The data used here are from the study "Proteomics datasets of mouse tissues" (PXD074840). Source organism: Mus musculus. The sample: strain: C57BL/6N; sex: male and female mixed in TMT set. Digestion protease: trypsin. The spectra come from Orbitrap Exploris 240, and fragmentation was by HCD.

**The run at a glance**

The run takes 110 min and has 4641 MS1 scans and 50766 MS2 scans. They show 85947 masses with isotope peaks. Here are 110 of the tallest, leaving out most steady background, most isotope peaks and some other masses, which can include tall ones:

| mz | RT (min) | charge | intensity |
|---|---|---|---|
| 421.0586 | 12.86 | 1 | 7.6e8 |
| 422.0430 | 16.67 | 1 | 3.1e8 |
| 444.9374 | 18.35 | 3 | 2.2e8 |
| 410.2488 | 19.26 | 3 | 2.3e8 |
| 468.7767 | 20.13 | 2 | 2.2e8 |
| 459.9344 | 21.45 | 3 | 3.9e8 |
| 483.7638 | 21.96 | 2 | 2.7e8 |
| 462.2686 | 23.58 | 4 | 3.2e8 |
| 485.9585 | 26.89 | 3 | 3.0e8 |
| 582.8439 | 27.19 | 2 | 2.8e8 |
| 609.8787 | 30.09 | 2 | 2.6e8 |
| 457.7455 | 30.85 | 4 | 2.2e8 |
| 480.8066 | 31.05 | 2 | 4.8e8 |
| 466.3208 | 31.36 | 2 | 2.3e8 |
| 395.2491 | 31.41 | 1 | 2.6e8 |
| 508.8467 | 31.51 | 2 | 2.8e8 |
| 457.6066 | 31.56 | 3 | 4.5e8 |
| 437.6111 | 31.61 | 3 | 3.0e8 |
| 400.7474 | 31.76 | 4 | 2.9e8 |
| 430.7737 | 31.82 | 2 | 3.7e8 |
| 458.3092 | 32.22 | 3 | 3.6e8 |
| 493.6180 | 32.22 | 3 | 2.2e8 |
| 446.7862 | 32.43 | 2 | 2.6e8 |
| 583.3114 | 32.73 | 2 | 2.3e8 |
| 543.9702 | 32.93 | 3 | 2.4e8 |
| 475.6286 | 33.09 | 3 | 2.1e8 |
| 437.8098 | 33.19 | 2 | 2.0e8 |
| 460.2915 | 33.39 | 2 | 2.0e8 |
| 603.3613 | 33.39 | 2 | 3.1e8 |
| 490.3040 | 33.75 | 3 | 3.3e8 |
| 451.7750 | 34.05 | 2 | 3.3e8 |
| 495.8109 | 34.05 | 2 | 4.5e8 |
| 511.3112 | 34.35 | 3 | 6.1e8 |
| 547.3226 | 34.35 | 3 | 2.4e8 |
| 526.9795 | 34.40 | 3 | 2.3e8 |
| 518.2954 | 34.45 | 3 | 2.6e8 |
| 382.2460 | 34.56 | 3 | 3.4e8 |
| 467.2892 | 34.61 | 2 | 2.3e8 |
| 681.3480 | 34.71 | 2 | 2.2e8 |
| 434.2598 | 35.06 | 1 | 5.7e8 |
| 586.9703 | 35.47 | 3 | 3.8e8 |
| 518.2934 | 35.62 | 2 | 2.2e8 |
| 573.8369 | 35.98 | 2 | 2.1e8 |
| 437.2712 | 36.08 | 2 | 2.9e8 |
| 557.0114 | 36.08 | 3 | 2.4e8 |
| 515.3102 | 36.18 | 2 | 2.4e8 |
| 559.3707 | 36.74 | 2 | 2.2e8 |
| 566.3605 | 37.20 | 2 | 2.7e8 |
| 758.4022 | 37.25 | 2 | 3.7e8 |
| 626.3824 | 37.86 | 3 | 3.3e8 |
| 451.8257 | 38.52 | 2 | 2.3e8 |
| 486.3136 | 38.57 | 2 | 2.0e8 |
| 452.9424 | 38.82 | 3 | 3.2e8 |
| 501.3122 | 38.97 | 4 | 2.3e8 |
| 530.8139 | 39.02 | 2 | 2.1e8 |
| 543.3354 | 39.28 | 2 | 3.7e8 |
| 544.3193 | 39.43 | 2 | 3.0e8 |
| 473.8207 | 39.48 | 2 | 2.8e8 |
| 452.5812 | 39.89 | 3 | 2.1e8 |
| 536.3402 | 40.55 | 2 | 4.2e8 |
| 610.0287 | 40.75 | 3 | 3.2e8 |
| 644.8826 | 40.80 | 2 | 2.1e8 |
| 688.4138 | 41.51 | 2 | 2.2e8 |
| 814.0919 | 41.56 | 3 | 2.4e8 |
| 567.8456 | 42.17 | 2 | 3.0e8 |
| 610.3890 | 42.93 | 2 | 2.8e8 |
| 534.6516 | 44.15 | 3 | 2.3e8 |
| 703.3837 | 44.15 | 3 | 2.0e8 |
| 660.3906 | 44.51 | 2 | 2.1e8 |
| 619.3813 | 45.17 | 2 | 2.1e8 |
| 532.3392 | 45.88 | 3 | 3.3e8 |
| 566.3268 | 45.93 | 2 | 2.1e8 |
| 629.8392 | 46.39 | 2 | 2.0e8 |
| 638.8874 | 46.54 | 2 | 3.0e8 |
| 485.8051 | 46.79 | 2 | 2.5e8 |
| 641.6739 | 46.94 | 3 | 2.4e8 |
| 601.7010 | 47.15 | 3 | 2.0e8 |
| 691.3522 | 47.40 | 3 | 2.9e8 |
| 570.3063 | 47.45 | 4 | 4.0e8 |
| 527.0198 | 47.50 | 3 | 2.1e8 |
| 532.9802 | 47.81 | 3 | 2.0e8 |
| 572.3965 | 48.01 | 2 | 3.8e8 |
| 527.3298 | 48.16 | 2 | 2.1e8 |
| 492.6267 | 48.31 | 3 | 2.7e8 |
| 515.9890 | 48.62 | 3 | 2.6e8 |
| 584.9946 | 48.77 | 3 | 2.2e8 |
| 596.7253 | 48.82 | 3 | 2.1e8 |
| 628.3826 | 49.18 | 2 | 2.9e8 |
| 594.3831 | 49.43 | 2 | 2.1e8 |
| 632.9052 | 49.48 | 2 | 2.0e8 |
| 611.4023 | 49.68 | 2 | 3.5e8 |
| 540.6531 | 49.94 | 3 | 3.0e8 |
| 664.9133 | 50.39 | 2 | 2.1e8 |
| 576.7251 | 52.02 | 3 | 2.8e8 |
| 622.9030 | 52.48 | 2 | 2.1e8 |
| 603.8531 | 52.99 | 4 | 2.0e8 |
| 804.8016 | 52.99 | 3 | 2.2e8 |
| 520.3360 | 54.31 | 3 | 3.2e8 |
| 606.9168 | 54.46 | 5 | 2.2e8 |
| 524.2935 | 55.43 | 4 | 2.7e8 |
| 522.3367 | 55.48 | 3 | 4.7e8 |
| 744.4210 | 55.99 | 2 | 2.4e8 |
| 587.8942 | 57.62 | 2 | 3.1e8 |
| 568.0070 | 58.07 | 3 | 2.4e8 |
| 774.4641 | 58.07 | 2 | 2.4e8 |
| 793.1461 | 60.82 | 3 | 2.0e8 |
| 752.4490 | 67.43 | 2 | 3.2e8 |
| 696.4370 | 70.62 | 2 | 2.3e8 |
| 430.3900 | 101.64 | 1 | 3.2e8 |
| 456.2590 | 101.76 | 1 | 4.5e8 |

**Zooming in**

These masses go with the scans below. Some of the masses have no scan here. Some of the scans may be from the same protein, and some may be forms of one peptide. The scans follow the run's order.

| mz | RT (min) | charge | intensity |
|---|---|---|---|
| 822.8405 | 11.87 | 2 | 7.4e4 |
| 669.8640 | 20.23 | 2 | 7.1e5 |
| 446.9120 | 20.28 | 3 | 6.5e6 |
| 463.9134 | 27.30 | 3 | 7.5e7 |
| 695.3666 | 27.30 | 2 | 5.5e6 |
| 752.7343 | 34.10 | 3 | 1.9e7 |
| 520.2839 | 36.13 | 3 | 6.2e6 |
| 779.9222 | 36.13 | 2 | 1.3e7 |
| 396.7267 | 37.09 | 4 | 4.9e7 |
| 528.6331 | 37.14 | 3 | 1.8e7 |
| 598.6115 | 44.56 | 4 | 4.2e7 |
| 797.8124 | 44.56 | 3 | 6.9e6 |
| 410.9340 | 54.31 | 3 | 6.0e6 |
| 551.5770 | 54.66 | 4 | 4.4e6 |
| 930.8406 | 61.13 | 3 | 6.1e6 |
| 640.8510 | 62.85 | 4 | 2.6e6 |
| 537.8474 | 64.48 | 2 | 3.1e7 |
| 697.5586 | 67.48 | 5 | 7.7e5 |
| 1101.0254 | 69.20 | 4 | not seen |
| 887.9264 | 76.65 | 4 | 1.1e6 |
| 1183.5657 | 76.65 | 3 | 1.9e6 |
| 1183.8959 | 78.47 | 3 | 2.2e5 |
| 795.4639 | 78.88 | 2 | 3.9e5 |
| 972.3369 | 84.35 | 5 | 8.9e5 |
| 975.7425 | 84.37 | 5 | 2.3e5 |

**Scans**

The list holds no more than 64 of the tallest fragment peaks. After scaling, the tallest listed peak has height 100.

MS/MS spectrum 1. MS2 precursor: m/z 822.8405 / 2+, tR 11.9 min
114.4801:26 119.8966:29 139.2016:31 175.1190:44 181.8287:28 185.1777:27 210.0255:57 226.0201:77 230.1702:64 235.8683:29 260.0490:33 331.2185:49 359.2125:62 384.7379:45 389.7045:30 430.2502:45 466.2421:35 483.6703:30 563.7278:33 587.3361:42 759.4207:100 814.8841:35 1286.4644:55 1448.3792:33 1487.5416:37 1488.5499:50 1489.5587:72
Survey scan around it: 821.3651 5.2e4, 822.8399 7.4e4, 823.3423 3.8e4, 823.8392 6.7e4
Putative peptide: [+229.1629]-EASC[+57.0215]SSNC[+57.0215]AGC[+57.0215]GR, probability 75%
Labelled peaks: 175.1190 y1, 230.1702 intact tag, 331.2185 a1, 359.2125 b1, 430.2502 b2, 1286.4644 y12

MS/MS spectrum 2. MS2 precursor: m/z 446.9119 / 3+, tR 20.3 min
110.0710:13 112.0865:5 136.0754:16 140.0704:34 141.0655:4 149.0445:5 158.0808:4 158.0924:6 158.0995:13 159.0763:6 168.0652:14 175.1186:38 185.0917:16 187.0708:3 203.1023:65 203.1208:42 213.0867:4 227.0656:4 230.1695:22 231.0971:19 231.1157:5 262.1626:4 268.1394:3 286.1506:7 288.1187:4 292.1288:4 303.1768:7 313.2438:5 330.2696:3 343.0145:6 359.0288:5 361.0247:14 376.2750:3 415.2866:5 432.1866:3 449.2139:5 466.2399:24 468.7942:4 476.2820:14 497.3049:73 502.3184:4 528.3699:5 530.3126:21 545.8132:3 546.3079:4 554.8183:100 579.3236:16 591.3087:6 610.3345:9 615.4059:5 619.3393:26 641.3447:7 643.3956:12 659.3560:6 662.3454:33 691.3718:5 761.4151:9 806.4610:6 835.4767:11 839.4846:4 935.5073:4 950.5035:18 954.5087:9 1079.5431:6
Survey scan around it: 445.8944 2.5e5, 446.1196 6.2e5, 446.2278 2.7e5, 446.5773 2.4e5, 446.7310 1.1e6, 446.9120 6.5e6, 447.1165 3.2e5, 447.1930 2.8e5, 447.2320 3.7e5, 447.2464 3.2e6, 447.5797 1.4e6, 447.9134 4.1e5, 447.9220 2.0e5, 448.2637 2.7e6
Putative peptide: TEDGK[+229.1629]IYQR, probability 99%
Labelled peaks: 112.0865 immonium R-NH3, 136.0754 immonium Y, 158.0924 y1-NH3, 175.1186 y1, 203.1023 a2, 213.0867 b2-H2O, 230.1695 intact tag, 231.0971 b2, 286.1506 y2-NH3, 292.1288 int(YQ), 303.1768 y2, 415.2866 int(GK[+229.1629]), 449.2139 y3-NH3, 466.2399 y3, 468.7942 y5(2+), 497.3049 y6(2+), 528.3699 int(GK[+229.1629]I), 530.3126 int(DGK[+229.1629]), 545.8132 y7-H2O(2+), 546.3079 y7-NH3(2+), 554.8183 y7(2+), 579.3236 y4, 610.3345 y8-H2O(2+), 619.3393 y8(2+), 643.3956 int(DGK[+229.1629]I), 659.3560 int(EDGK[+229.1629])

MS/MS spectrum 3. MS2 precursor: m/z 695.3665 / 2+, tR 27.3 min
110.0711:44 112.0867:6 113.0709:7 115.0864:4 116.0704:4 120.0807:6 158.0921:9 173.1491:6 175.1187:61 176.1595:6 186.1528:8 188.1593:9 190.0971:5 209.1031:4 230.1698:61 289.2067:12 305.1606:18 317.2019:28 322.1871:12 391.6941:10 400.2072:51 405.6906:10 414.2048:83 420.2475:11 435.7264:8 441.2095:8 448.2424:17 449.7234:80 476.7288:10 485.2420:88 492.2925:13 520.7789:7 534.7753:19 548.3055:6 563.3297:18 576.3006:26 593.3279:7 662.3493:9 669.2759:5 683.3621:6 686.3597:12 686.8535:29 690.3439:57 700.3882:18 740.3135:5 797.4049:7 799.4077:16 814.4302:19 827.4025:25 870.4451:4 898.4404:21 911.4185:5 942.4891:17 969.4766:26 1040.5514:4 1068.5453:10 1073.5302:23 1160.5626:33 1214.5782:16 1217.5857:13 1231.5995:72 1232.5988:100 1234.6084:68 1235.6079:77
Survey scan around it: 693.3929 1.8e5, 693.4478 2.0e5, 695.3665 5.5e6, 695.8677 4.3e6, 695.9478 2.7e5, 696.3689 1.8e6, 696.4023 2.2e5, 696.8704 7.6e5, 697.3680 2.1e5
Putative peptide: [+229.1629]-SMQNHAAVFR, probability 99%
Labelled peaks: 110.0711 immonium H, 112.0867 immonium R-NH3, 120.0807 immonium F, 158.0921 y1-NH3, 175.1187 y1, 209.1031 int(HA), 230.1698 intact tag, 289.2067 a1, 305.1606 y2-NH3, 317.2019 b1, 322.1871 y2, 405.6906 b5-NH3(2+), 414.2048 b5(2+), 420.2475 a2, 441.2095 b6-NH3(2+), 448.2424 b2, 449.7234 b6(2+), 476.7288 b7-NH3(2+), 485.2420 b7(2+), 492.2925 y4, 534.7753 b8(2+), 548.3055 a3, 563.3297 y5, 576.3006 b3, 662.3493 a4, 683.3621 y6-NH3, 686.3597 parent-H2O(2+), 686.8535 parent-NH3(2+), 690.3439 b4, 700.3882 y6, 797.4049 y7-NH3, 799.4077 a5, 814.4302 y7, 827.4025 b5, 870.4451 a6, 898.4404 b6, 942.4891 y8, 969.4766 b7, 1040.5514 a8, 1068.5453 b8, 1073.5302 y9

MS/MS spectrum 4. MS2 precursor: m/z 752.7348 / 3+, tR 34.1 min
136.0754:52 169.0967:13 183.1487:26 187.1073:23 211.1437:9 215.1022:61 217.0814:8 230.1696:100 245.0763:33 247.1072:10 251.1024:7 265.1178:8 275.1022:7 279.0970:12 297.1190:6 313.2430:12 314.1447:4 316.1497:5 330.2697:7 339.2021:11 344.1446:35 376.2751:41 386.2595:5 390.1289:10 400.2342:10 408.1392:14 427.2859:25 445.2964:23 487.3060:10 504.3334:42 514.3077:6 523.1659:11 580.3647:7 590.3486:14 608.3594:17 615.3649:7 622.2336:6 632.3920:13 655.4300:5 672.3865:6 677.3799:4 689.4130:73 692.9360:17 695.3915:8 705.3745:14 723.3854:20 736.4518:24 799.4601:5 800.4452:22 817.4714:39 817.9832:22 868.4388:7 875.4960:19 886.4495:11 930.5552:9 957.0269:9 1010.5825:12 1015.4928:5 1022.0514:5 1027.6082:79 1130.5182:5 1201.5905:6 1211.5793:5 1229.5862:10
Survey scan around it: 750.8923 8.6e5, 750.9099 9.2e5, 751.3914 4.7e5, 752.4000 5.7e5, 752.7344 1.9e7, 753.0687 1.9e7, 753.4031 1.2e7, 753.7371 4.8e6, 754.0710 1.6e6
Putative peptide: VDEYDYSK[+229.1629]PIQGQQK[+229.1629], probability 99%
Labelled peaks: 136.0754 immonium Y, 183.1487 int(PI-CO), 187.1073 a2, 211.1437 int(PI), 215.1022 b2, 217.0814 int(DE-CO), 230.1696 intact tag, 245.0763 int(DE), 251.1024 int(YS), 279.0970 int(YD), 314.1447 int(QGQ), 316.1497 a3, 339.2021 int(PIQ), 344.1446 b3, 376.2751 y1, 390.1289 int(DEY-H2O), 408.1392 int(DEY), 427.2859 int(SK[+229.1629]-H2O), 445.2964 int(SK[+229.1629]), 487.3060 y2-NH3, 504.3334 y2, 514.3077 y7(2+), 523.1659 int(DEYD), 590.3486 int(YSK[+229.1629]-H2O), 608.3594 int(YSK[+229.1629]), 615.3649 y3-NH3, 622.2336 b5, 632.3920 y3, 655.4300 int(SK[+229.1629]PI), 672.3865 y4-NH3, 689.4130 y4, 692.9360 y8(2+), 723.3854 int(DYSK[+229.1629]), 736.4518 y9(2+), 800.4452 y5-NH3, 817.4714 y5, 817.9832 y10(2+), 875.4960 y11(2+), 930.5552 y6, 957.0269 y12(2+), 1010.5825 y7-NH3, 1027.6082 y7, 1201.5905 a8, 1211.5793 b8-H2O, 1229.5862 b8

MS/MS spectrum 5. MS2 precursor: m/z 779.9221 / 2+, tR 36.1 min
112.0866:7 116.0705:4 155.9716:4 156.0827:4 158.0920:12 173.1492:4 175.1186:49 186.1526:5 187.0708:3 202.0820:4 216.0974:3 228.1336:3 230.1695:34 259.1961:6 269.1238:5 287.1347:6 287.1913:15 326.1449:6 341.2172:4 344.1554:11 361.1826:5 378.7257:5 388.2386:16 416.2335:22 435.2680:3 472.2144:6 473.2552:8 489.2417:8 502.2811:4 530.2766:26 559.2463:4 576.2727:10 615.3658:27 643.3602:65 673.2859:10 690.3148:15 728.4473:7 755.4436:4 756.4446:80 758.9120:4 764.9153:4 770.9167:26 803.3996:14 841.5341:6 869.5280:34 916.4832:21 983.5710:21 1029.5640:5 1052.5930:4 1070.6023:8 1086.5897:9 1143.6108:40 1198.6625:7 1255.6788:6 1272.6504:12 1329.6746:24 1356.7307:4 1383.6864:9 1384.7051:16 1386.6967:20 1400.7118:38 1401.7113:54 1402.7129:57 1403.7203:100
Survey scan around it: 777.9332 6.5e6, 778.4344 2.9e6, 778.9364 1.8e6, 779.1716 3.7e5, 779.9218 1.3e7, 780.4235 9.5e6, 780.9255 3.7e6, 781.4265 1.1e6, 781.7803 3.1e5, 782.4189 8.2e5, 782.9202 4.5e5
Putative peptide: [+229.1629]-GEGGILINSQGER, probability 99%
Labelled peaks: 112.0866 immonium R-NH3, 158.0920 y1-NH3, 175.1186 y1, 187.0708 int(EG), 202.0820 int(NS), 216.0974 int(SQ), 228.1336 int(IN), 230.1695 intact tag, 259.1961 a1, 287.1347 y2-NH3, 287.1913 b1, 341.2172 int(LIN), 344.1554 y3-NH3, 361.1826 y3, 388.2386 a2, 416.2335 b2, 472.2144 y4-NH3, 473.2552 b3, 489.2417 y4, 502.2811 a4, 530.2766 b4, 559.2463 y5-NH3, 576.2727 y5, 615.3658 a5, 643.3602 b5, 673.2859 y6-NH3, 690.3148 y6, 728.4473 a6, 756.4446 b6, 770.9167 parent-H2O(2+), 803.3996 y7, 841.5341 a7, 869.5280 b7, 916.4832 y8, 983.5710 b8, 1029.5640 y9, 1052.5930 b9-H2O, 1070.6023 b9, 1086.5897 y10, 1143.6108 y11, 1198.6625 b10, 1255.6788 b11, 1272.6504 y12

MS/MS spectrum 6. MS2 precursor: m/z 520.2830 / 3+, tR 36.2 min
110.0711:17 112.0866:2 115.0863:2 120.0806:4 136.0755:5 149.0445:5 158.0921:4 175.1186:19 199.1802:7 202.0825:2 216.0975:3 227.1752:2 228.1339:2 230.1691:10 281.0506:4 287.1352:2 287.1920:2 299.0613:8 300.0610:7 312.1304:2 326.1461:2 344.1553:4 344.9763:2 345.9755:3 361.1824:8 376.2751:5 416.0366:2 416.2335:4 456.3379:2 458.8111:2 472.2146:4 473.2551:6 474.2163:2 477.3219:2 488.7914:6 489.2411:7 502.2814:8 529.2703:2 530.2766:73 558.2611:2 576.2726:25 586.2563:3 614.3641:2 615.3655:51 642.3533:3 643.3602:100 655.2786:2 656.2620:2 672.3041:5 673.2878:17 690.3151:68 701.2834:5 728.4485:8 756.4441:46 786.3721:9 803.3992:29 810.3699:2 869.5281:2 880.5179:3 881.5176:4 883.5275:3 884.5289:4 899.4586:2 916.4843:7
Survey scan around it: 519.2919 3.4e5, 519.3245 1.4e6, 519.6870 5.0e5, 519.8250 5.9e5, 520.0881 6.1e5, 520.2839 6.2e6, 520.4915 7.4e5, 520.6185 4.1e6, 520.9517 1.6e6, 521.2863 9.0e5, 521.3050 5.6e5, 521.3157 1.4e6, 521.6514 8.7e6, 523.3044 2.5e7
Same neutral mass as scan 5, at another charge and at about the same time. Recurring here: scan 5's b7, y1, y3, y4, y5, y6, y7 and y8.
Putative peptide: [+229.1629]-GEGGILINSQGER, probability 99%
Labelled peaks: 112.0866 immonium R-NH3, 158.0921 y1-NH3, 175.1186 y1, 199.1802 int(IL-CO), 202.0825 int(NS), 216.0975 int(SQ), 227.1752 int(IL), 228.1339 int(IN), 230.1691 intact tag, 287.1352 y2-NH3, 287.1920 b1, 344.1553 y3-NH3, 361.1824 y3, 416.2335 b2, 472.2146 y4-NH3, 473.2551 b3, 489.2411 y4, 502.2814 a4, 530.2766 b4, 558.2611 y5-H2O, 576.2726 y5, 615.3655 a5, 643.3602 b5, 672.3041 y6-H2O, 673.2878 y6-NH3, 690.3151 y6, 728.4485 a6, 756.4441 b6, 786.3721 y7-NH3, 803.3992 y7, 869.5281 b7, 899.4586 y8-NH3, 916.4843 y8

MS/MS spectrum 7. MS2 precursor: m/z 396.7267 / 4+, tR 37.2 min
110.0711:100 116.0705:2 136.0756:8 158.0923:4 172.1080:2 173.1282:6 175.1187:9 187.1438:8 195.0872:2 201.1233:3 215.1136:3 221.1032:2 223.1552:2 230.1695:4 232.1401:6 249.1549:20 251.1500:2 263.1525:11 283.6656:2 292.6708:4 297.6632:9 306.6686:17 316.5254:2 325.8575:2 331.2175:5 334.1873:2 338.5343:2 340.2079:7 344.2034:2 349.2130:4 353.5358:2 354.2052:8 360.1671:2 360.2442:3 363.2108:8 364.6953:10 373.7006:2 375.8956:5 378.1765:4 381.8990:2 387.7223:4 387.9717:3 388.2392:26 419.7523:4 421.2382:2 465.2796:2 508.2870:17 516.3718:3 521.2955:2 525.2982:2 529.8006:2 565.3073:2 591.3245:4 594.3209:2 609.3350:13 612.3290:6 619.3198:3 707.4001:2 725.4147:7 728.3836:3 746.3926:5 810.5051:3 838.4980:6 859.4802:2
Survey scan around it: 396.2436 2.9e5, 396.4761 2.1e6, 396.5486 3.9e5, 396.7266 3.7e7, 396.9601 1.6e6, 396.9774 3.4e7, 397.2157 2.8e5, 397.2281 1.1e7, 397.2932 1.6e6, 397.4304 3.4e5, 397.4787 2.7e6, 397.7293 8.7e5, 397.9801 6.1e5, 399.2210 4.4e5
Putative peptide: [+229.1629]-TGHSLLHTLYGR, probability 99%
Labelled peaks: 110.0711 immonium H, 136.0756 immonium Y, 158.0923 y1-NH3, 173.1282 int(SL-CO), 175.1187 y1, 195.0872 int(GH), 201.1233 int(SL), 215.1136 y2-NH3, 223.1552 int(LH-CO), 230.1695 intact tag, 232.1401 y2, 251.1500 int(LH), 263.1525 b3(2+), 297.6632 b4-H2O(2+), 306.6686 b4(2+), 325.8575 b7(3+), 331.2175 b1, 354.2052 b5-H2O(2+), 360.2442 a2, 363.2108 b5(2+), 364.6953 y6-H2O(2+), 373.7006 y6(2+), 378.1765 y3-NH3, 388.2392 b2, 419.7523 b6(2+), 421.2382 y7-H2O(2+), 465.2796 int(LLHT), 508.2870 y4, 521.2955 y9-H2O(2+), 525.2982 b3, 529.8006 b8-H2O(2+), 591.3245 y5-H2O, 594.3209 b4-H2O, 609.3350 y5, 612.3290 b4, 707.4001 b5-H2O, 725.4147 b5, 728.3836 y6-H2O, 746.3926 y6, 810.5051 a6, 838.4980 b6, 859.4802 y7

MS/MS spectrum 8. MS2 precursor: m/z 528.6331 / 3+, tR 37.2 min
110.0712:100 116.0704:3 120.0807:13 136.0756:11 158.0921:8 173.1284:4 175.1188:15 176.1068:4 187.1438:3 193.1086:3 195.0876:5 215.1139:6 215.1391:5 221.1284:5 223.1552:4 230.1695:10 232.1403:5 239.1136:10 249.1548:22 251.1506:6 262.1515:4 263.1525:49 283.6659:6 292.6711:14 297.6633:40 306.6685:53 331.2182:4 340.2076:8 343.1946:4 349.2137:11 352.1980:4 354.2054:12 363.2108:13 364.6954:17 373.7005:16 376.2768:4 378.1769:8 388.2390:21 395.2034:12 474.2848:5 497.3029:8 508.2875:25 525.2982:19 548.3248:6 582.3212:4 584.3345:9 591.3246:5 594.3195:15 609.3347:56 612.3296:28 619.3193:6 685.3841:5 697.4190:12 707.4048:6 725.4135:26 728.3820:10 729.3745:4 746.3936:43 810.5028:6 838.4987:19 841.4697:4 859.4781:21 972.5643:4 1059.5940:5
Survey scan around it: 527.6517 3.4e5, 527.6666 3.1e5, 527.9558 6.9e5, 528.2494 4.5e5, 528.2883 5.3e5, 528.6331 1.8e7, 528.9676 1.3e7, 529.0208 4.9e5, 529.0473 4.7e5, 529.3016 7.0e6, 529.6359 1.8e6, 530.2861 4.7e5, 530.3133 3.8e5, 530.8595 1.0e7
Same neutral mass as scan 7, at another charge and at about the same time. Shared peaks include that scan's b6, y1, y2, y4, y5, y6, y6(2+) and y7.
Putative peptide: [+229.1629]-TGHSLLHTLYGR, probability 99%
Labelled peaks: 110.0712 immonium H, 136.0756 immonium Y, 158.0921 y1-NH3, 175.1188 y1, 187.1438 int(TL-CO), 195.0876 int(GH), 215.1139 y2-NH3, 215.1391 int(TL), 223.1552 int(LH-CO), 230.1695 intact tag, 232.1403 y2, 239.1136 int(HT), 251.1506 int(LH), 263.1525 b3(2+), 297.6633 b4-H2O(2+), 306.6685 b4(2+), 331.2182 b1, 352.1980 int(LHT), 354.2054 b5-H2O(2+), 363.2108 b5(2+), 364.6954 y6-H2O(2+), 373.7005 y6(2+), 378.1769 y3-NH3, 388.2390 b2, 395.2034 y3, 497.3029 a3, 508.2875 y4, 525.2982 b3, 584.3345 a4, 591.3246 y5-H2O, 594.3195 b4-H2O, 609.3347 y5, 612.3296 b4, 697.4190 a5, 707.4048 b5-H2O, 725.4135 b5, 728.3820 y6-H2O, 729.3745 y6-NH3, 746.3936 y6, 810.5028 a6, 838.4987 b6, 841.4697 y7-H2O, 859.4781 y7, 972.5643 y8, 1059.5940 y9

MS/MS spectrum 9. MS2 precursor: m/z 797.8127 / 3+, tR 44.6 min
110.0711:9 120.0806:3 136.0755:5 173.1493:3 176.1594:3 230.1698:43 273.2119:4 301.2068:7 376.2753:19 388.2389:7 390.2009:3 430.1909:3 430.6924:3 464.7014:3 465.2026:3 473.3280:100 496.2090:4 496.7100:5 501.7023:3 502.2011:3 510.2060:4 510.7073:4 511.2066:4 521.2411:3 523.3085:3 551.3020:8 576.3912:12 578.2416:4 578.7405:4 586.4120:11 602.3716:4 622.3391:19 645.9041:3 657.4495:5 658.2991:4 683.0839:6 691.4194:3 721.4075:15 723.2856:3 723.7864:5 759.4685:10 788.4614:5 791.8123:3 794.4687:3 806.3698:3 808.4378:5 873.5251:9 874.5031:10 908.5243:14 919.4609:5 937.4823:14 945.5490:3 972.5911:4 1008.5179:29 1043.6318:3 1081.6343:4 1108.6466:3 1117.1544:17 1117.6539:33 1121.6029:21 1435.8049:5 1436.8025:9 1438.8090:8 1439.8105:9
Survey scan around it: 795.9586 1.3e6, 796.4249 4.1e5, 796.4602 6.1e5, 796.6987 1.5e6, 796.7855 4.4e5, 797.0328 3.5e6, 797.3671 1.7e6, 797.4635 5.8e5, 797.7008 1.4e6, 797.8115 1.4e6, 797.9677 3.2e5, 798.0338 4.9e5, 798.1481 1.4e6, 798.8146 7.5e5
Putative peptide: [+229.1629]-DK[+229.1629]GDAGVK[+229.1629]ELDSLK[+229.1629], probability 90%
Labelled peaks: 230.1698 intact tag, 376.2753 y1, 576.3912 y3, 645.9041 y7(2+), 683.0839 y13(3+), 691.4194 y4, 791.8123 parent-H2O(3+), 794.4687 b9(2+), 874.5031 b4, 908.5243 b11(2+), 945.5490 b5

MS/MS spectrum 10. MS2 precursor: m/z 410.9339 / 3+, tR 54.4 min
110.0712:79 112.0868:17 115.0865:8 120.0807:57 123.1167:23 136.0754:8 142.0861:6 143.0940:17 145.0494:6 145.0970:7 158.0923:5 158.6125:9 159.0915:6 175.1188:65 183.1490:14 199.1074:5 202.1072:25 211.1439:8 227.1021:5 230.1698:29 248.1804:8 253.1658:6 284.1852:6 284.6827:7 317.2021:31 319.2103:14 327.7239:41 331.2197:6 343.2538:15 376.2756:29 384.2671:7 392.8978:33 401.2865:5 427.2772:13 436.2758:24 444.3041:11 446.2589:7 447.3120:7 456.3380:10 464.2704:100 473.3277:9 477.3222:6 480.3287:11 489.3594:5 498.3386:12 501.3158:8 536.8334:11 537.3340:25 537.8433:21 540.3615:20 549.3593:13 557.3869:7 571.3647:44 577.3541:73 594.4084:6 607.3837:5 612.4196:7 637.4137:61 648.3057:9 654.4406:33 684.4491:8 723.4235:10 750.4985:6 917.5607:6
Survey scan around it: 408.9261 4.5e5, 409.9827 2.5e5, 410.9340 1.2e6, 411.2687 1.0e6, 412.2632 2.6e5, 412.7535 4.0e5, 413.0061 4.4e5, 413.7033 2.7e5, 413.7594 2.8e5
Putative peptide: [+229.1629]-SFLPLLRR, probability 99%
Labelled peaks: 112.0868 immonium R-NH3, 120.0807 immonium F, 158.0923 y1-NH3, 175.1188 y1, 183.1490 int(LP-CO), 211.1439 int(LP), 230.1698 intact tag, 317.2021 b1, 319.2103 y5-NH3(2+), 327.7239 y5(2+), 331.2197 y2, 384.2671 y6(2+), 427.2772 y3-NH3, 436.2758 a2, 444.3041 y3, 446.2589 b2-H2O, 464.2704 b2, 480.3287 int(PLLR), 540.3615 y4-NH3, 549.3593 a3, 557.3869 y4, 577.3541 b3, 637.4137 y5-NH3, 654.4406 y5, 750.4985 y6-NH3

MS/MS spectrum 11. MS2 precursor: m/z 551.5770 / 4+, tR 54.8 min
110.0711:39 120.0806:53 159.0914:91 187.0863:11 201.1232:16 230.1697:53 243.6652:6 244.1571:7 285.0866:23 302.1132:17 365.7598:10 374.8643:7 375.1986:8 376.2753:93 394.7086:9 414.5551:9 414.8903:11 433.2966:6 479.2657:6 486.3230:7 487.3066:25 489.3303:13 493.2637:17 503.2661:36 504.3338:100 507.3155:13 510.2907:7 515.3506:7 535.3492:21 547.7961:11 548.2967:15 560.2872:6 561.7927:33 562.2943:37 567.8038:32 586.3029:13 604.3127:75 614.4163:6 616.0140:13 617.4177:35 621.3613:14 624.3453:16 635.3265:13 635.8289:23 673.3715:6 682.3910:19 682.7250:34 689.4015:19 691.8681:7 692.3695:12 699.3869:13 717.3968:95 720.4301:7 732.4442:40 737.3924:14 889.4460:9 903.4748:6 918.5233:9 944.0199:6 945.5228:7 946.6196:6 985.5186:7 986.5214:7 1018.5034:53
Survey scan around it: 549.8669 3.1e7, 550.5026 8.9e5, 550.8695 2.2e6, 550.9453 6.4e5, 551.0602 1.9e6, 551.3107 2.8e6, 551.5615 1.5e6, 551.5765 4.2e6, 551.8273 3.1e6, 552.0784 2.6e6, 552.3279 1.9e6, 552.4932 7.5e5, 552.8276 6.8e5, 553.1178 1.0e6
Putative peptide: [+229.1629]-K[+229.1629]MWDDLPEVVRK[+229.1629], probability 90%
Labelled peaks: 159.0914 immonium W, 230.1697 intact tag, 365.7598 y4(2+), 376.2753 y1, 510.2907 b4(2+), 515.3506 y2-NH3, 535.3492 y7(2+), 567.8038 b5(2+), 614.4163 y3-NH3, 624.3453 b6(2+), 737.3924 b8(2+)

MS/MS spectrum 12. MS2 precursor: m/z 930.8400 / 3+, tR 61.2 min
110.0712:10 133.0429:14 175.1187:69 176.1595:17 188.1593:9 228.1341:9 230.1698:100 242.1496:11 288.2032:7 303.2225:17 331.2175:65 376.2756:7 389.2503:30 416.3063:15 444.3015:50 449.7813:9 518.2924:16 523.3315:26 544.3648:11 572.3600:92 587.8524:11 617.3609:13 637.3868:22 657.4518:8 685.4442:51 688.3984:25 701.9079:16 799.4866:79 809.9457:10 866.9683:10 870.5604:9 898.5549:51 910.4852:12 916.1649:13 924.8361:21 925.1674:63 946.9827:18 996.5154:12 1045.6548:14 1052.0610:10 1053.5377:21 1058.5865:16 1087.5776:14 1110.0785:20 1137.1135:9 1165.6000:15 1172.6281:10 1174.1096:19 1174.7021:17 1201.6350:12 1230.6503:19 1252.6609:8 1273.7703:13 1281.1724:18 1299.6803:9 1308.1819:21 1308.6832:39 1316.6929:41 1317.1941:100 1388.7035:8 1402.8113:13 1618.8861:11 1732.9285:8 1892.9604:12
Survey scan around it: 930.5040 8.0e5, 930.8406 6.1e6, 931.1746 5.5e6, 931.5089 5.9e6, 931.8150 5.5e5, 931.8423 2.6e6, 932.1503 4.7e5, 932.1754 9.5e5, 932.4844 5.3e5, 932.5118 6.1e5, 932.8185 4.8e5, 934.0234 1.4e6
Putative peptide: [+229.1629]-TIQLNVC[+57.0215]NSEEVEK[+229.1629]AVETIR, probability 99%
Labelled peaks: 133.0429 immonium C(cam), 175.1187 y1, 228.1341 int(LN), 230.1698 intact tag, 242.1496 int(IQ), 288.2032 y2, 303.2225 a1, 331.2175 b1, 389.2503 y3, 416.3063 a2, 444.3015 b2, 518.2924 y4, 523.3315 y7(2+), 544.3648 a3, 572.3600 b3, 587.8524 y8(2+), 617.3609 y5, 637.3868 y9(2+), 657.4518 a4, 685.4442 b4, 688.3984 y6, 701.9079 y10(2+), 799.4866 b5, 809.9457 y12(2+), 866.9683 y13(2+), 870.5604 a6, 898.5549 b6, 924.8361 parent-H2O(3+), 925.1674 parent-NH3(3+), 946.9827 y14(2+), 996.5154 y15(2+), 1045.6548 y7, 1052.0610 b14(2+), 1053.5377 y16(2+), 1058.5865 b7, 1087.5776 b15(2+), 1110.0785 y17(2+), 1137.1135 b16(2+), 1165.6000 y18-NH3(2+), 1172.6281 b8, 1174.1096 y18(2+), 1174.7021 y8, 1201.6350 b17(2+), 1230.6503 y19(2+), 1273.7703 y9, 1388.7035 b10, 1402.8113 y10, 1618.8861 y12, 1732.9285 y13, 1892.9604 y14

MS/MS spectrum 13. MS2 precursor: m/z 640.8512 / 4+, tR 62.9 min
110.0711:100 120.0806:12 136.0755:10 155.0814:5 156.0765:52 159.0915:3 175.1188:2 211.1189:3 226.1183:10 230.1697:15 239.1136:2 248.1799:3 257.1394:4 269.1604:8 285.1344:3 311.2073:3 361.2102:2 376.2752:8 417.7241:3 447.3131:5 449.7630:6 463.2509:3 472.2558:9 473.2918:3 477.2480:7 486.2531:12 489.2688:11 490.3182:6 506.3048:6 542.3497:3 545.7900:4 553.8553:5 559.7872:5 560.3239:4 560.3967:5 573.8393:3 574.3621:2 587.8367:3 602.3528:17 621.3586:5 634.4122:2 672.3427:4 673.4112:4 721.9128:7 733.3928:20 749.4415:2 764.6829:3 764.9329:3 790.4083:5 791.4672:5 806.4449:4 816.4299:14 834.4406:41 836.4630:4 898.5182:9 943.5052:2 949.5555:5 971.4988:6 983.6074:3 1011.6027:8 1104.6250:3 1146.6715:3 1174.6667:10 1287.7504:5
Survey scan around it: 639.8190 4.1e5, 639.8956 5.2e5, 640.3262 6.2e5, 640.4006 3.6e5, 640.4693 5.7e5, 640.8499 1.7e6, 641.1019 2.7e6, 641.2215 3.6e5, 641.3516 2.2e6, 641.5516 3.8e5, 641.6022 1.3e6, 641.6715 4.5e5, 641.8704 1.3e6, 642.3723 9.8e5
Putative peptide: [+229.1629]-MQIMTHFPGAISDK[+229.1629]IYIH, probability 99%
Labelled peaks: 110.0711 immonium H, 120.0806 immonium F, 136.0755 immonium Y, 155.0814 int(PG), 156.0765 y1, 211.1189 int(TH-CO), 226.1183 int(PGA), 230.1697 intact tag, 239.1136 int(TH), 257.1394 int(HF-CO), 269.1604 y2, 285.1344 int(HF), 361.2102 b1, 473.2918 int(DK[+229.1629]), 477.2480 b6-H2O(2+), 486.2531 b6(2+), 489.2688 b2, 559.7872 b7(2+), 560.3239 int(SDK[+229.1629]), 574.3621 a3, 602.3528 b3, 634.4122 int(K[+229.1629]IY), 672.3427 b10(2+), 673.4112 int(ISDK[+229.1629]), 721.9128 y11(2+), 733.3928 b4, 749.4415 int(DK[+229.1629]IY), 806.4449 a5, 816.4299 b5-H2O, 834.4406 b5, 943.5052 a6, 971.4988 b6, 1104.6250 y7

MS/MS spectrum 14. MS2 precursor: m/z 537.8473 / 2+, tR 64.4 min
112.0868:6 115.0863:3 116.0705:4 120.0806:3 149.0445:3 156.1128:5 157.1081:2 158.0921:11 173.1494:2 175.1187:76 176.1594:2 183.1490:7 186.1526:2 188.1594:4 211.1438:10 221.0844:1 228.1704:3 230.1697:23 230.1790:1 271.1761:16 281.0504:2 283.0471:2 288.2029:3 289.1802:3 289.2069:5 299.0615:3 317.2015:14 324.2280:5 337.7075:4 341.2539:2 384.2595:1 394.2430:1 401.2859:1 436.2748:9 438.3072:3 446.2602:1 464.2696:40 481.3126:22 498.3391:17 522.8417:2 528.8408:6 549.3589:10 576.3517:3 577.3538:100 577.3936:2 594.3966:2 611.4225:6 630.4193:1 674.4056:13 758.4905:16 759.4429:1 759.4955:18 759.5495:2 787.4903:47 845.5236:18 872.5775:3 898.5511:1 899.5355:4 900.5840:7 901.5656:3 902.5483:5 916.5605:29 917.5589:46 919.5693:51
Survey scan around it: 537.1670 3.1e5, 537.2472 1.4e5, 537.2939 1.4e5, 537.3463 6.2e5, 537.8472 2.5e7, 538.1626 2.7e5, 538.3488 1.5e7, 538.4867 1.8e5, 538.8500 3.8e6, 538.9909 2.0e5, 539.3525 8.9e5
Compared with scan 10, this peptide measures about 156.10 Da lighter. Shared peaks include that scan's b1, b2, b3 and y1. Moved by the same mass: scan 10's y3 to 288.2029 (y2 here), y4 to 401.2859 (y3 here), y5 to 498.3391 (y4 here).
Putative peptide: [+229.1629]-SFLPLLR, probability 99%
Labelled peaks: 112.0868 immonium R-NH3, 120.0806 immonium F, 157.1081 y1-H2O, 158.0921 y1-NH3, 175.1187 y1, 183.1490 int(LP-CO), 211.1438 int(LP), 230.1697 intact tag, 271.1761 y2-NH3, 288.2029 y2, 289.2069 a1, 317.2015 b1, 324.2280 int(LPL), 384.2595 y3-NH3, 401.2859 y3, 436.2748 a2, 446.2602 b2-H2O, 464.2696 b2, 481.3126 y4-NH3, 498.3391 y4, 528.8408 parent-H2O(2+), 549.3589 a3, 577.3538 b3, 594.3966 y5-NH3, 611.4225 y5, 674.4056 b4, 758.4905 y6, 759.4955 a5, 787.4903 b5

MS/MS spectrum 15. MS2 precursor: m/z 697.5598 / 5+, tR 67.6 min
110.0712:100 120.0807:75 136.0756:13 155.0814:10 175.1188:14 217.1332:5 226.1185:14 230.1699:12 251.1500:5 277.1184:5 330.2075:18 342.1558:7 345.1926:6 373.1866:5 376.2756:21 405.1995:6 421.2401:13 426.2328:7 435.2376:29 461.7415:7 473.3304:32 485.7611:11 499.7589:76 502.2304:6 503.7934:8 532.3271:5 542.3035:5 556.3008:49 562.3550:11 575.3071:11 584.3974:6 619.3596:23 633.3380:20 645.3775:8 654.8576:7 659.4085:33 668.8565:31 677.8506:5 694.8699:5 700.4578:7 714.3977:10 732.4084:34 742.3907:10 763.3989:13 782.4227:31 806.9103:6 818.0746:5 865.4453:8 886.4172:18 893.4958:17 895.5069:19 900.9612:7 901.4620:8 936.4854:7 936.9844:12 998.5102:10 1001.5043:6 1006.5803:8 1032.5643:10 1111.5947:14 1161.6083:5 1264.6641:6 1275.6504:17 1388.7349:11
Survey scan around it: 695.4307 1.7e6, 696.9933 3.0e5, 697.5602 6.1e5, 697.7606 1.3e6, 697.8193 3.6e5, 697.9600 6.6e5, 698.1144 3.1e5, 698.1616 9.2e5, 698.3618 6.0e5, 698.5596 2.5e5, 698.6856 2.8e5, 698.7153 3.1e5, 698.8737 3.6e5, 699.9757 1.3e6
Putative peptide: [+229.1629]-SGTIGSHELPGAFEAAGFHLNEHLYSMIIR, probability 99%
Labelled peaks: 110.0712 immonium H, 120.0807 immonium F, 136.0756 immonium Y, 155.0814 int(PG), 175.1188 y1, 226.1185 int(PGA), 230.1699 intact tag, 251.1500 int(HL), 277.1184 int(FE), 342.1558 int(GFH), 373.1866 int(PGAF), 426.2328 b7-H2O(2+), 435.2376 b7(2+), 499.7589 b8(2+), 502.2304 int(PGAFE), 532.3271 y4, 556.3008 b9(2+), 619.3596 y5, 633.3380 b11(2+), 645.3775 b5, 668.8565 b12(2+), 694.8699 y11(2+), 714.3977 b6-H2O, 732.4084 b6, 742.3907 b13(2+), 763.3989 y12(2+), 782.4227 y6, 806.9103 b14(2+), 818.0746 b22(3+), 865.4453 y14(2+), 895.5069 y7, 900.9612 y15(2+), 901.4620 b24(3+), 936.4854 y16(2+), 936.9844 y16(2+)+i, 998.5102 b8, 1032.5643 y8, 1111.5947 b9, 1161.6083 y9, 1275.6504 y10, 1388.7349 y11

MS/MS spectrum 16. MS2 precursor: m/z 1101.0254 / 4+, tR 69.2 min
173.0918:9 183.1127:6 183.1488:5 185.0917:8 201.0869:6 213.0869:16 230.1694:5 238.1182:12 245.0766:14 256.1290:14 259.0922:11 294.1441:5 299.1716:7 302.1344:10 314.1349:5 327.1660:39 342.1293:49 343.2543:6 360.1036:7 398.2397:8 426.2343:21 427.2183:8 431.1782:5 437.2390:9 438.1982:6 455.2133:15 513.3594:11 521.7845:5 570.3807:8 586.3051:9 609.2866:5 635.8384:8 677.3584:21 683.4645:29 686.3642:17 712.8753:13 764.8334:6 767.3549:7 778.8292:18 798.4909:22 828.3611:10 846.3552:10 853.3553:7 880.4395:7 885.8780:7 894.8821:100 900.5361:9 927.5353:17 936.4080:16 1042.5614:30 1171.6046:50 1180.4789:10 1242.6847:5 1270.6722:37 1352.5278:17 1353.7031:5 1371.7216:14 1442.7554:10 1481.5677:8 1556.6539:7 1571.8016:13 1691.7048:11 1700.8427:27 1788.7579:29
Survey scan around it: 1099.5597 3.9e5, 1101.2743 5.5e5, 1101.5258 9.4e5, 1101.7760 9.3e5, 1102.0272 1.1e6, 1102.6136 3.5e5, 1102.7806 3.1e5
Putative peptide: no peptide assigned

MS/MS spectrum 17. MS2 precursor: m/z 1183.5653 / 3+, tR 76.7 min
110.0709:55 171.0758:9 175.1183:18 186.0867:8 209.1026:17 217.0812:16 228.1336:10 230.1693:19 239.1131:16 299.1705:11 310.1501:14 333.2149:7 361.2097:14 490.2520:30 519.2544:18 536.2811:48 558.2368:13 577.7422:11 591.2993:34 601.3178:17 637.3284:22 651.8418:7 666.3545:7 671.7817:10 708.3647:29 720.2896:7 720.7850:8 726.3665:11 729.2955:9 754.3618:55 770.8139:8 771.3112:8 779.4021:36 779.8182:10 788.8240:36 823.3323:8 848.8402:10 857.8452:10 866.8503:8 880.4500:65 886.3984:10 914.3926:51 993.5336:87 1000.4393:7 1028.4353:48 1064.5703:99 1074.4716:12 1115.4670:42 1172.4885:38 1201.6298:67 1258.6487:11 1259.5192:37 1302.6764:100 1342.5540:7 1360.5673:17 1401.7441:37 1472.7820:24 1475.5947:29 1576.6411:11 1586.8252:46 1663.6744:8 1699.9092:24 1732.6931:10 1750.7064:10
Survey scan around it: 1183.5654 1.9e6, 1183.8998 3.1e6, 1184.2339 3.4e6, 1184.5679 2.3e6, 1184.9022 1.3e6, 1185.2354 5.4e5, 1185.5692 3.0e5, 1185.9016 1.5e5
Putative peptide: [+229.1629]-METYC[+57.0215]NSGSTDTSSVINAVTHALTAATPYTR, probability 99%
Labelled peaks: 110.0709 immonium H, 175.1183 y1, 186.0867 int(NA), 209.1026 int(HA), 217.0812 int(TD), 228.1336 int(IN), 230.1693 intact tag, 239.1131 int(TH), 299.1705 int(INA), 310.1501 int(THA), 333.2149 a1, 361.2097 b1, 490.2520 b2, 519.2544 y4-NH3, 536.2811 y4, 591.2993 b3, 601.3178 y11(2+), 637.3284 y5, 651.8418 y12(2+), 708.3647 y6, 726.3665 a4, 754.3618 b4, 779.4021 y7, 880.4500 y8, 886.3984 a5, 914.3926 b5, 993.5336 y9, 1000.4393 a6, 1028.4353 b6, 1064.5703 y10, 1115.4670 b7, 1172.4885 b8, 1201.6298 y11, 1259.5192 b9, 1302.6764 y12, 1342.5540 b10-H2O, 1360.5673 b10, 1401.7441 y13, 1472.7820 y14, 1475.5947 b11, 1576.6411 b12, 1586.8252 y15, 1663.6744 b13, 1699.9092 y16, 1732.6931 b14-H2O, 1750.7064 b14

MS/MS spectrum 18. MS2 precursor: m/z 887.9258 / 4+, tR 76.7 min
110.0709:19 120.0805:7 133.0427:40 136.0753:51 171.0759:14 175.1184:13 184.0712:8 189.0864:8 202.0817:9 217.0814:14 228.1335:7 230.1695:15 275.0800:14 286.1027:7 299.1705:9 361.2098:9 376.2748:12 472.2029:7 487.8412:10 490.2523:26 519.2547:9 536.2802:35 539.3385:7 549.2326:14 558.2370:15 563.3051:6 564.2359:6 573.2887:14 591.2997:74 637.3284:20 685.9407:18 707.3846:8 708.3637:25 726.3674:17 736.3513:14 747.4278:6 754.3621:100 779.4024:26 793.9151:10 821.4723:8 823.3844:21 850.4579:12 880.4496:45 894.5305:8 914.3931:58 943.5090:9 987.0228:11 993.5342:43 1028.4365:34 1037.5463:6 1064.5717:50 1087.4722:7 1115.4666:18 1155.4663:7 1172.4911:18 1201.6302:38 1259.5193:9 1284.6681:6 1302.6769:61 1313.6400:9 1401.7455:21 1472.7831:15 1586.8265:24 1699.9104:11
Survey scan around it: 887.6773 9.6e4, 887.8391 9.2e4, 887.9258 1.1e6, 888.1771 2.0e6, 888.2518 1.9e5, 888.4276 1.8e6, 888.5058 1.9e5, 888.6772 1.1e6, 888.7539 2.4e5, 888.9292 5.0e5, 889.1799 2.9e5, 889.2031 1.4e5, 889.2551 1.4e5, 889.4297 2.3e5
The same neutral mass as scan 17, at another charge and at about the same time. Recurring here: that scan's y9, y10, y11, y12, y13, y14, y15 and y16.
Putative peptide: [+229.1629]-METYC[+57.0215]NSGSTDTSSVINAVTHALTAATPYTR, probability 99%
Labelled peaks: 110.0709 immonium H, 133.0427 immonium C(cam), 136.0753 immonium Y, 171.0759 int(ST-H2O), 175.1184 y1, 184.0712 int(NS-H2O), 189.0864 int(ST), 202.0817 int(NS), 217.0814 int(TD), 228.1335 int(IN), 230.1695 intact tag, 275.0800 int(C[+57.0215]N), 299.1705 int(INA), 361.2098 b1, 490.2523 b2, 519.2547 y4-NH3, 536.2802 y4, 563.3051 a3, 573.2887 b3-H2O, 591.2997 b3, 637.3284 y5, 708.3637 y6, 726.3674 a4, 736.3513 b4-H2O, 754.3621 b4, 779.4024 y7, 793.9151 y15(2+), 850.4579 y16(2+), 880.4496 y8, 914.3931 b5, 943.5090 y18(2+), 987.0228 y19(2+), 993.5342 y9, 1028.4365 b6, 1037.5463 y20(2+), 1064.5717 y10, 1087.4722 a7, 1115.4666 b7, 1155.4663 b8-NH3, 1172.4911 b8, 1201.6302 y11, 1259.5193 b9, 1284.6681 y12-H2O, 1302.6769 y12, 1401.7455 y13, 1472.7831 y14, 1586.8265 y15, 1699.9104 y16

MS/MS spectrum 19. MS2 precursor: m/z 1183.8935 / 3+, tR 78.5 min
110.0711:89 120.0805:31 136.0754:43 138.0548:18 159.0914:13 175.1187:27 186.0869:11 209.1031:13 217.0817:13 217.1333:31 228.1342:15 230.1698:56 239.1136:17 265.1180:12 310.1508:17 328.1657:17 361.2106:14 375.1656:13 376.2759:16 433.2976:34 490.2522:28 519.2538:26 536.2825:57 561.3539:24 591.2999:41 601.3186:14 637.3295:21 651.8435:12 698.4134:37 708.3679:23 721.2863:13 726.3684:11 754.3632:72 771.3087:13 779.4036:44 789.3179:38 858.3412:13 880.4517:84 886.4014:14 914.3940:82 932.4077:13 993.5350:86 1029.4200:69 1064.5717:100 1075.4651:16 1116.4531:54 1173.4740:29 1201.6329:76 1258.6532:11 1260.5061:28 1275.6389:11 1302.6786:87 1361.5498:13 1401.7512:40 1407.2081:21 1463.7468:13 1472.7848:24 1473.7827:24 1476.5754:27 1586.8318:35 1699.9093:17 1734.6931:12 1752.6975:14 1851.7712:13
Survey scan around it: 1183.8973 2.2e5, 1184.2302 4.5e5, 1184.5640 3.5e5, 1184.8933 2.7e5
Relative to scan 18, the neutral mass is about 0.98 Da heavier. The peaks in common include that scan's y9, y10, y11, y12, y13, y14, y15 and y16. Shifted by that mass: scan 18's b6 to 1029.4200, b7 to 1116.4531, b8 to 1173.4740, b9 to 1260.5061.
Putative peptide: [+229.1629]-METYC[+57.0215]N[+0.9840]SGSTDTSSVINAVTHALTAATPYTR, probability 99%
Labelled peaks: 110.0711 immonium H, 136.0754 immonium Y, 175.1187 y1, 186.0869 int(NA), 209.1031 int(HA), 217.0817 int(TD), 228.1342 int(IN), 230.1698 intact tag, 239.1136 int(TH), 265.1180 int(TY), 310.1508 int(THA), 361.2106 b1, 490.2522 b2, 519.2538 y4-NH3, 536.2825 y4, 591.2999 b3, 601.3186 y11(2+), 637.3295 y5, 651.8435 y12(2+), 708.3679 y6, 726.3684 a4, 754.3632 b4, 779.4036 y7, 880.4517 y8, 886.4014 a5, 914.3940 b5, 993.5350 y9, 1029.4200 b6, 1064.5717 y10, 1116.4531 b7, 1173.4740 b8, 1201.6329 y11, 1260.5061 b9, 1302.6786 y12, 1361.5498 b10, 1401.7512 y13, 1472.7848 y14, 1473.7827 y14+i, 1476.5754 b11, 1586.8318 y15, 1699.9093 y16

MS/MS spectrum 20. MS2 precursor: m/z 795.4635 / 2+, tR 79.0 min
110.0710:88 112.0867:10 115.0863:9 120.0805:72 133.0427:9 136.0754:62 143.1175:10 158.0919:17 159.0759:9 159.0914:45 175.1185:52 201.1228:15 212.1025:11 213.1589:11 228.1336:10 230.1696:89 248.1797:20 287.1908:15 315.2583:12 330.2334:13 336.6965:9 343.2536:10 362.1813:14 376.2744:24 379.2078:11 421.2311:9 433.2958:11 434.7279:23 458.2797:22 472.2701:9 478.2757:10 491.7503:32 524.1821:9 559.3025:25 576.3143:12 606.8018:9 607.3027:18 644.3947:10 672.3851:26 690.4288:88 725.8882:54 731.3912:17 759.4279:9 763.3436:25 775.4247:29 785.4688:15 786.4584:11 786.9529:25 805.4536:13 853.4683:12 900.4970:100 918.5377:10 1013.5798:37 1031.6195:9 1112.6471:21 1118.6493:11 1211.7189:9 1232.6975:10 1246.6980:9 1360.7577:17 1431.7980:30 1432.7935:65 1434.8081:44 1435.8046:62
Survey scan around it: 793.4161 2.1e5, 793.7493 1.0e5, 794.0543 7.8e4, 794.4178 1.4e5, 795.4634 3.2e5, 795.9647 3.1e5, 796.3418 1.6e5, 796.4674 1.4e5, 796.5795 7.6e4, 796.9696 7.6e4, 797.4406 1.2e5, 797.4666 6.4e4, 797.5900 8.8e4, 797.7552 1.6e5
Putative peptide: [+229.1629]-GANSLLDLVVFGR, probability 99%
Labelled peaks: 112.0867 immonium R-NH3, 120.0805 immonium F, 158.0919 y1-NH3, 175.1185 y1, 230.1696 intact tag, 287.1908 b1, 330.2334 a2, 362.1813 y3-NH3, 379.2078 y3, 472.2701 b3, 478.2757 y4, 559.3025 b4, 644.3947 a5, 672.3851 b5, 690.4288 y6, 785.4688 b6, 786.4584 parent-H2O(2+), 786.9529 parent-NH3(2+), 805.4536 y7, 900.4970 b7, 918.5377 y8, 1013.5798 b8, 1031.6195 y9, 1112.6471 b9, 1118.6493 y10, 1211.7189 b10, 1232.6975 y11

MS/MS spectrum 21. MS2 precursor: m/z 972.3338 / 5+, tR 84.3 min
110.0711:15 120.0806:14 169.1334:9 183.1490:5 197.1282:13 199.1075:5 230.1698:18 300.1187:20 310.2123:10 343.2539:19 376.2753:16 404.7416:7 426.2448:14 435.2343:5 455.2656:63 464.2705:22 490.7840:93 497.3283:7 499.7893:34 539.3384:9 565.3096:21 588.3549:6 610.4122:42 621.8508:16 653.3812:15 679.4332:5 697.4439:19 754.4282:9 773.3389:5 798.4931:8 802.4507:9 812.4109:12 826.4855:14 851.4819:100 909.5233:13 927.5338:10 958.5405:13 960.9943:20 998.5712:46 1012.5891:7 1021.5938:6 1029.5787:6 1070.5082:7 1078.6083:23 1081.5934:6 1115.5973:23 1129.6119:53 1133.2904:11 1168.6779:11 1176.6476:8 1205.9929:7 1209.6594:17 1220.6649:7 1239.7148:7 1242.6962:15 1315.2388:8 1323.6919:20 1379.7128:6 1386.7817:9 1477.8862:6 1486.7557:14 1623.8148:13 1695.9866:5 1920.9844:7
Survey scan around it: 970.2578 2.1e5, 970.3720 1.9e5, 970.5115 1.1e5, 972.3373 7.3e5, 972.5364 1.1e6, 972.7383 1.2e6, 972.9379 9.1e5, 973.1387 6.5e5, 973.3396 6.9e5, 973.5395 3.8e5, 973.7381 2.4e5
Putative peptide: [+229.1629]-LPGISETAMIFAGVDVTK[+229.1629]EPIPVLPTVHYNMGGIPTNYK[+229.1629], probability 99%
Labelled peaks: 110.0711 immonium H, 120.0806 immonium F, 169.1334 int(PV-CO), 197.1282 int(PV), 199.1075 int(PT), 230.1698 intact tag, 310.2123 int(IPV), 343.2539 b1, 376.2753 y1, 426.2448 y5(2+), 435.2343 int(PTVH), 497.3283 b3, 539.3384 y2, 588.3549 int(TK[+229.1629]E), 610.4122 b4, 653.3812 y3, 679.4332 b5-H2O, 697.4439 b5, 754.4282 y4, 798.4931 a6, 812.4109 y12(2+), 826.4855 b6, 851.4819 y5, 909.5233 b7-H2O, 927.5338 b7, 960.9943 y15(2+), 998.5712 b8, 1021.5938 y7, 1078.6083 y8, 1115.5973 y18(2+), 1129.6119 b9, 1133.2904 y27(3+), 1205.9929 y29(3+), 1209.6594 y9, 1220.6649 y20(2+), 1242.6962 b10, 1323.6919 y10, 1486.7557 y11, 1623.8148 y12, 1920.9844 y15

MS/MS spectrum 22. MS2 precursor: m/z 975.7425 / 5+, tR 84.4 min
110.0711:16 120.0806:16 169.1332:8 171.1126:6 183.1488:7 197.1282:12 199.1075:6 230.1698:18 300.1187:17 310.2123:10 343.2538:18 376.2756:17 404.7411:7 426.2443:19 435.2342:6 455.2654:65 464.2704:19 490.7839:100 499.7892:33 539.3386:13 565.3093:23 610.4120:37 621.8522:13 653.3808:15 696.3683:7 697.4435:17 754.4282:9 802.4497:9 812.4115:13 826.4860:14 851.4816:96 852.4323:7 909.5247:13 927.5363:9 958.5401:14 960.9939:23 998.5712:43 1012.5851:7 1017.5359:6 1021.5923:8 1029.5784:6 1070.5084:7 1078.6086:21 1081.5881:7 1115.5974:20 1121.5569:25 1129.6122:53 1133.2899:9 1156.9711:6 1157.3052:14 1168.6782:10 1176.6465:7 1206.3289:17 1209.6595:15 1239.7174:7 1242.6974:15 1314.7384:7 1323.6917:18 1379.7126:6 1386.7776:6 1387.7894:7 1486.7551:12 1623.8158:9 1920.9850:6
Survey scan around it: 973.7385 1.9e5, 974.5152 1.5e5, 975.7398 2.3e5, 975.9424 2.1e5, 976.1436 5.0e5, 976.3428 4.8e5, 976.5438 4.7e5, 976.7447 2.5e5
Putative peptide: [+229.1629]-LPGISETAMIFAGVDVTK[+229.1629]EP[+15.9949]IPVLPTVHYNMGGIPTNYK[+229.1629] picked at isotope +1, probability 55% or [+229.1629]-LPGISETAMIFAGVDVTK[+229.1629]EPIP[+15.9949]VLPTVHYNMGGIPTNYK[+229.1629] picked at isotope +1, probability 30%
Localization is not certain.
Labelled peaks for the leading candidate: 110.0711 immonium H, 120.0806 immonium F, 169.1332 int(PV-CO), 171.1126 int(GI), 197.1282 int(PV), 199.1075 int(PT), 230.1698 intact tag, 310.2123 int(IPV), 343.2538 b1, 376.2756 y1, 426.2443 y5(2+), 435.2342 int(PTVH), 539.3386 y2, 610.4120 b4, 653.3808 y3, 697.4435 b5, 754.4282 y4, 812.4115 y12(2+), 826.4860 b6, 851.4816 y5, 909.5247 b7-H2O, 927.5363 b7, 960.9939 y15(2+), 998.5712 b8, 1017.5359 y16(2+), 1021.5923 y7, 1078.6086 y8, 1115.5974 y18(2+), 1129.6122 b9, 1209.6595 y9, 1242.6974 b10, 1323.6917 y10, 1486.7551 y11, 1623.8158 y12, 1920.9850 y15

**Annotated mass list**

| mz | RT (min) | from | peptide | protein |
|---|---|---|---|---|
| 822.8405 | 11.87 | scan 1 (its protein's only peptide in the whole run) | [+229.1629]-EASC[+57.0215]SSNC[+57.0215]AGC[+57.0215]GR (uncertain) | Ablim1, if the peptide is right (rests on one peptide) |
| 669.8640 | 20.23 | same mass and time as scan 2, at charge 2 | TEDGK[+229.1629]IYQR | Sdha |
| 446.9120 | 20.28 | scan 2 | TEDGK[+229.1629]IYQR | Sdha |
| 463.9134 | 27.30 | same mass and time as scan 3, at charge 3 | [+229.1629]-SMQNHAAVFR | Sdha |
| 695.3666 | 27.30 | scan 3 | [+229.1629]-SMQNHAAVFR | Sdha |
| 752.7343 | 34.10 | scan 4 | VDEYDYSK[+229.1629]PIQGQQK[+229.1629] | Sdha |
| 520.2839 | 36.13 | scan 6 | [+229.1629]-GEGGILINSQGER | Sdha |
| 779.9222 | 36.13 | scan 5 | [+229.1629]-GEGGILINSQGER | Sdha |
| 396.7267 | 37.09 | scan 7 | [+229.1629]-TGHSLLHTLYGR | Sdha |
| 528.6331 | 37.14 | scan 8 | [+229.1629]-TGHSLLHTLYGR | Sdha |
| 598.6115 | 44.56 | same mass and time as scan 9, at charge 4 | [+229.1629]-DK[+229.1629]GDAGVK[+229.1629]ELDSLK[+229.1629] | Bdh1 |
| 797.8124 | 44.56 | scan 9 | [+229.1629]-DK[+229.1629]GDAGVK[+229.1629]ELDSLK[+229.1629] | Bdh1 |
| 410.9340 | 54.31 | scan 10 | [+229.1629]-SFLPLLRR | Bdh1 |
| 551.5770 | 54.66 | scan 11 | [+229.1629]-K[+229.1629]MWDDLPEVVRK[+229.1629] | Bdh1 |
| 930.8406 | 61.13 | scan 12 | [+229.1629]-TIQLNVC[+57.0215]NSEEVEK[+229.1629]AVETIR | Bdh1 |
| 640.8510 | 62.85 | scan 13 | [+229.1629]-MQIMTHFPGAISDK[+229.1629]IYIH | Bdh1 |
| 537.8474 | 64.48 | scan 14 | [+229.1629]-SFLPLLR | Bdh1 (or a close relative) |
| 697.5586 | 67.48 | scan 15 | [+229.1629]-SGTIGSHELPGAFEAAGFHLNEHLYSMIIR | Capns1 |
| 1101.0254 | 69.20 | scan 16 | not assigned | - |
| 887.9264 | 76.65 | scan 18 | [+229.1629]-METYC[+57.0215]NSGSTDTSSVINAVTHALTAATPYTR | Bdh1 |
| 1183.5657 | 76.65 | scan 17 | [+229.1629]-METYC[+57.0215]NSGSTDTSSVINAVTHALTAATPYTR | Bdh1 |
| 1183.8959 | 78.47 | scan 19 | [+229.1629]-METYC[+57.0215]N[+0.9840]SGSTDTSSVINAVTHALTAATPYTR | Bdh1 |
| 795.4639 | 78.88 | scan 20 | [+229.1629]-GANSLLDLVVFGR | Sdha |
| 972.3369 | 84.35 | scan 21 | [+229.1629]-LPGISETAMIFAGVDVTK[+229.1629]EPIPVLPTVHYNMGGIPTNYK[+229.1629] | Sdha |
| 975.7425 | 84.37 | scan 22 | [+229.1629]-LPGISETAMIFAGVDVTK[+229.1629]EP[+15.9949]IPVLPTVHYNMGGIPTNYK[+229.1629] picked at isotope +1 (site uncertain) | Sdha |

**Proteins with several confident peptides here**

- Scans 2, 3, 4, 5, 6, 7, 8, 20, 21 and 22: 7 peptides of Succinate dehydrogenase [ubiquinone] flavoprotein subunit, mitochondrial (Sdha, Q8K2B3). These scans cover residues 163-171, 196-207, 313-325, 380-418, 453-465, 518-527 and 601-615 of its 664 residues.
- Scans 9, 10, 11, 12, 13, 14, 17, 18 and 19: 7 peptides of D-beta-hydroxybutyrate dehydrogenase, mitochondrial (Bdh1, Q80XN0). These scans cover residues 90-103, 109-128, 178-185, 259-270, 284-314 and 326-343 of its 343 residues. 1 of the peptides could also come from a close relative.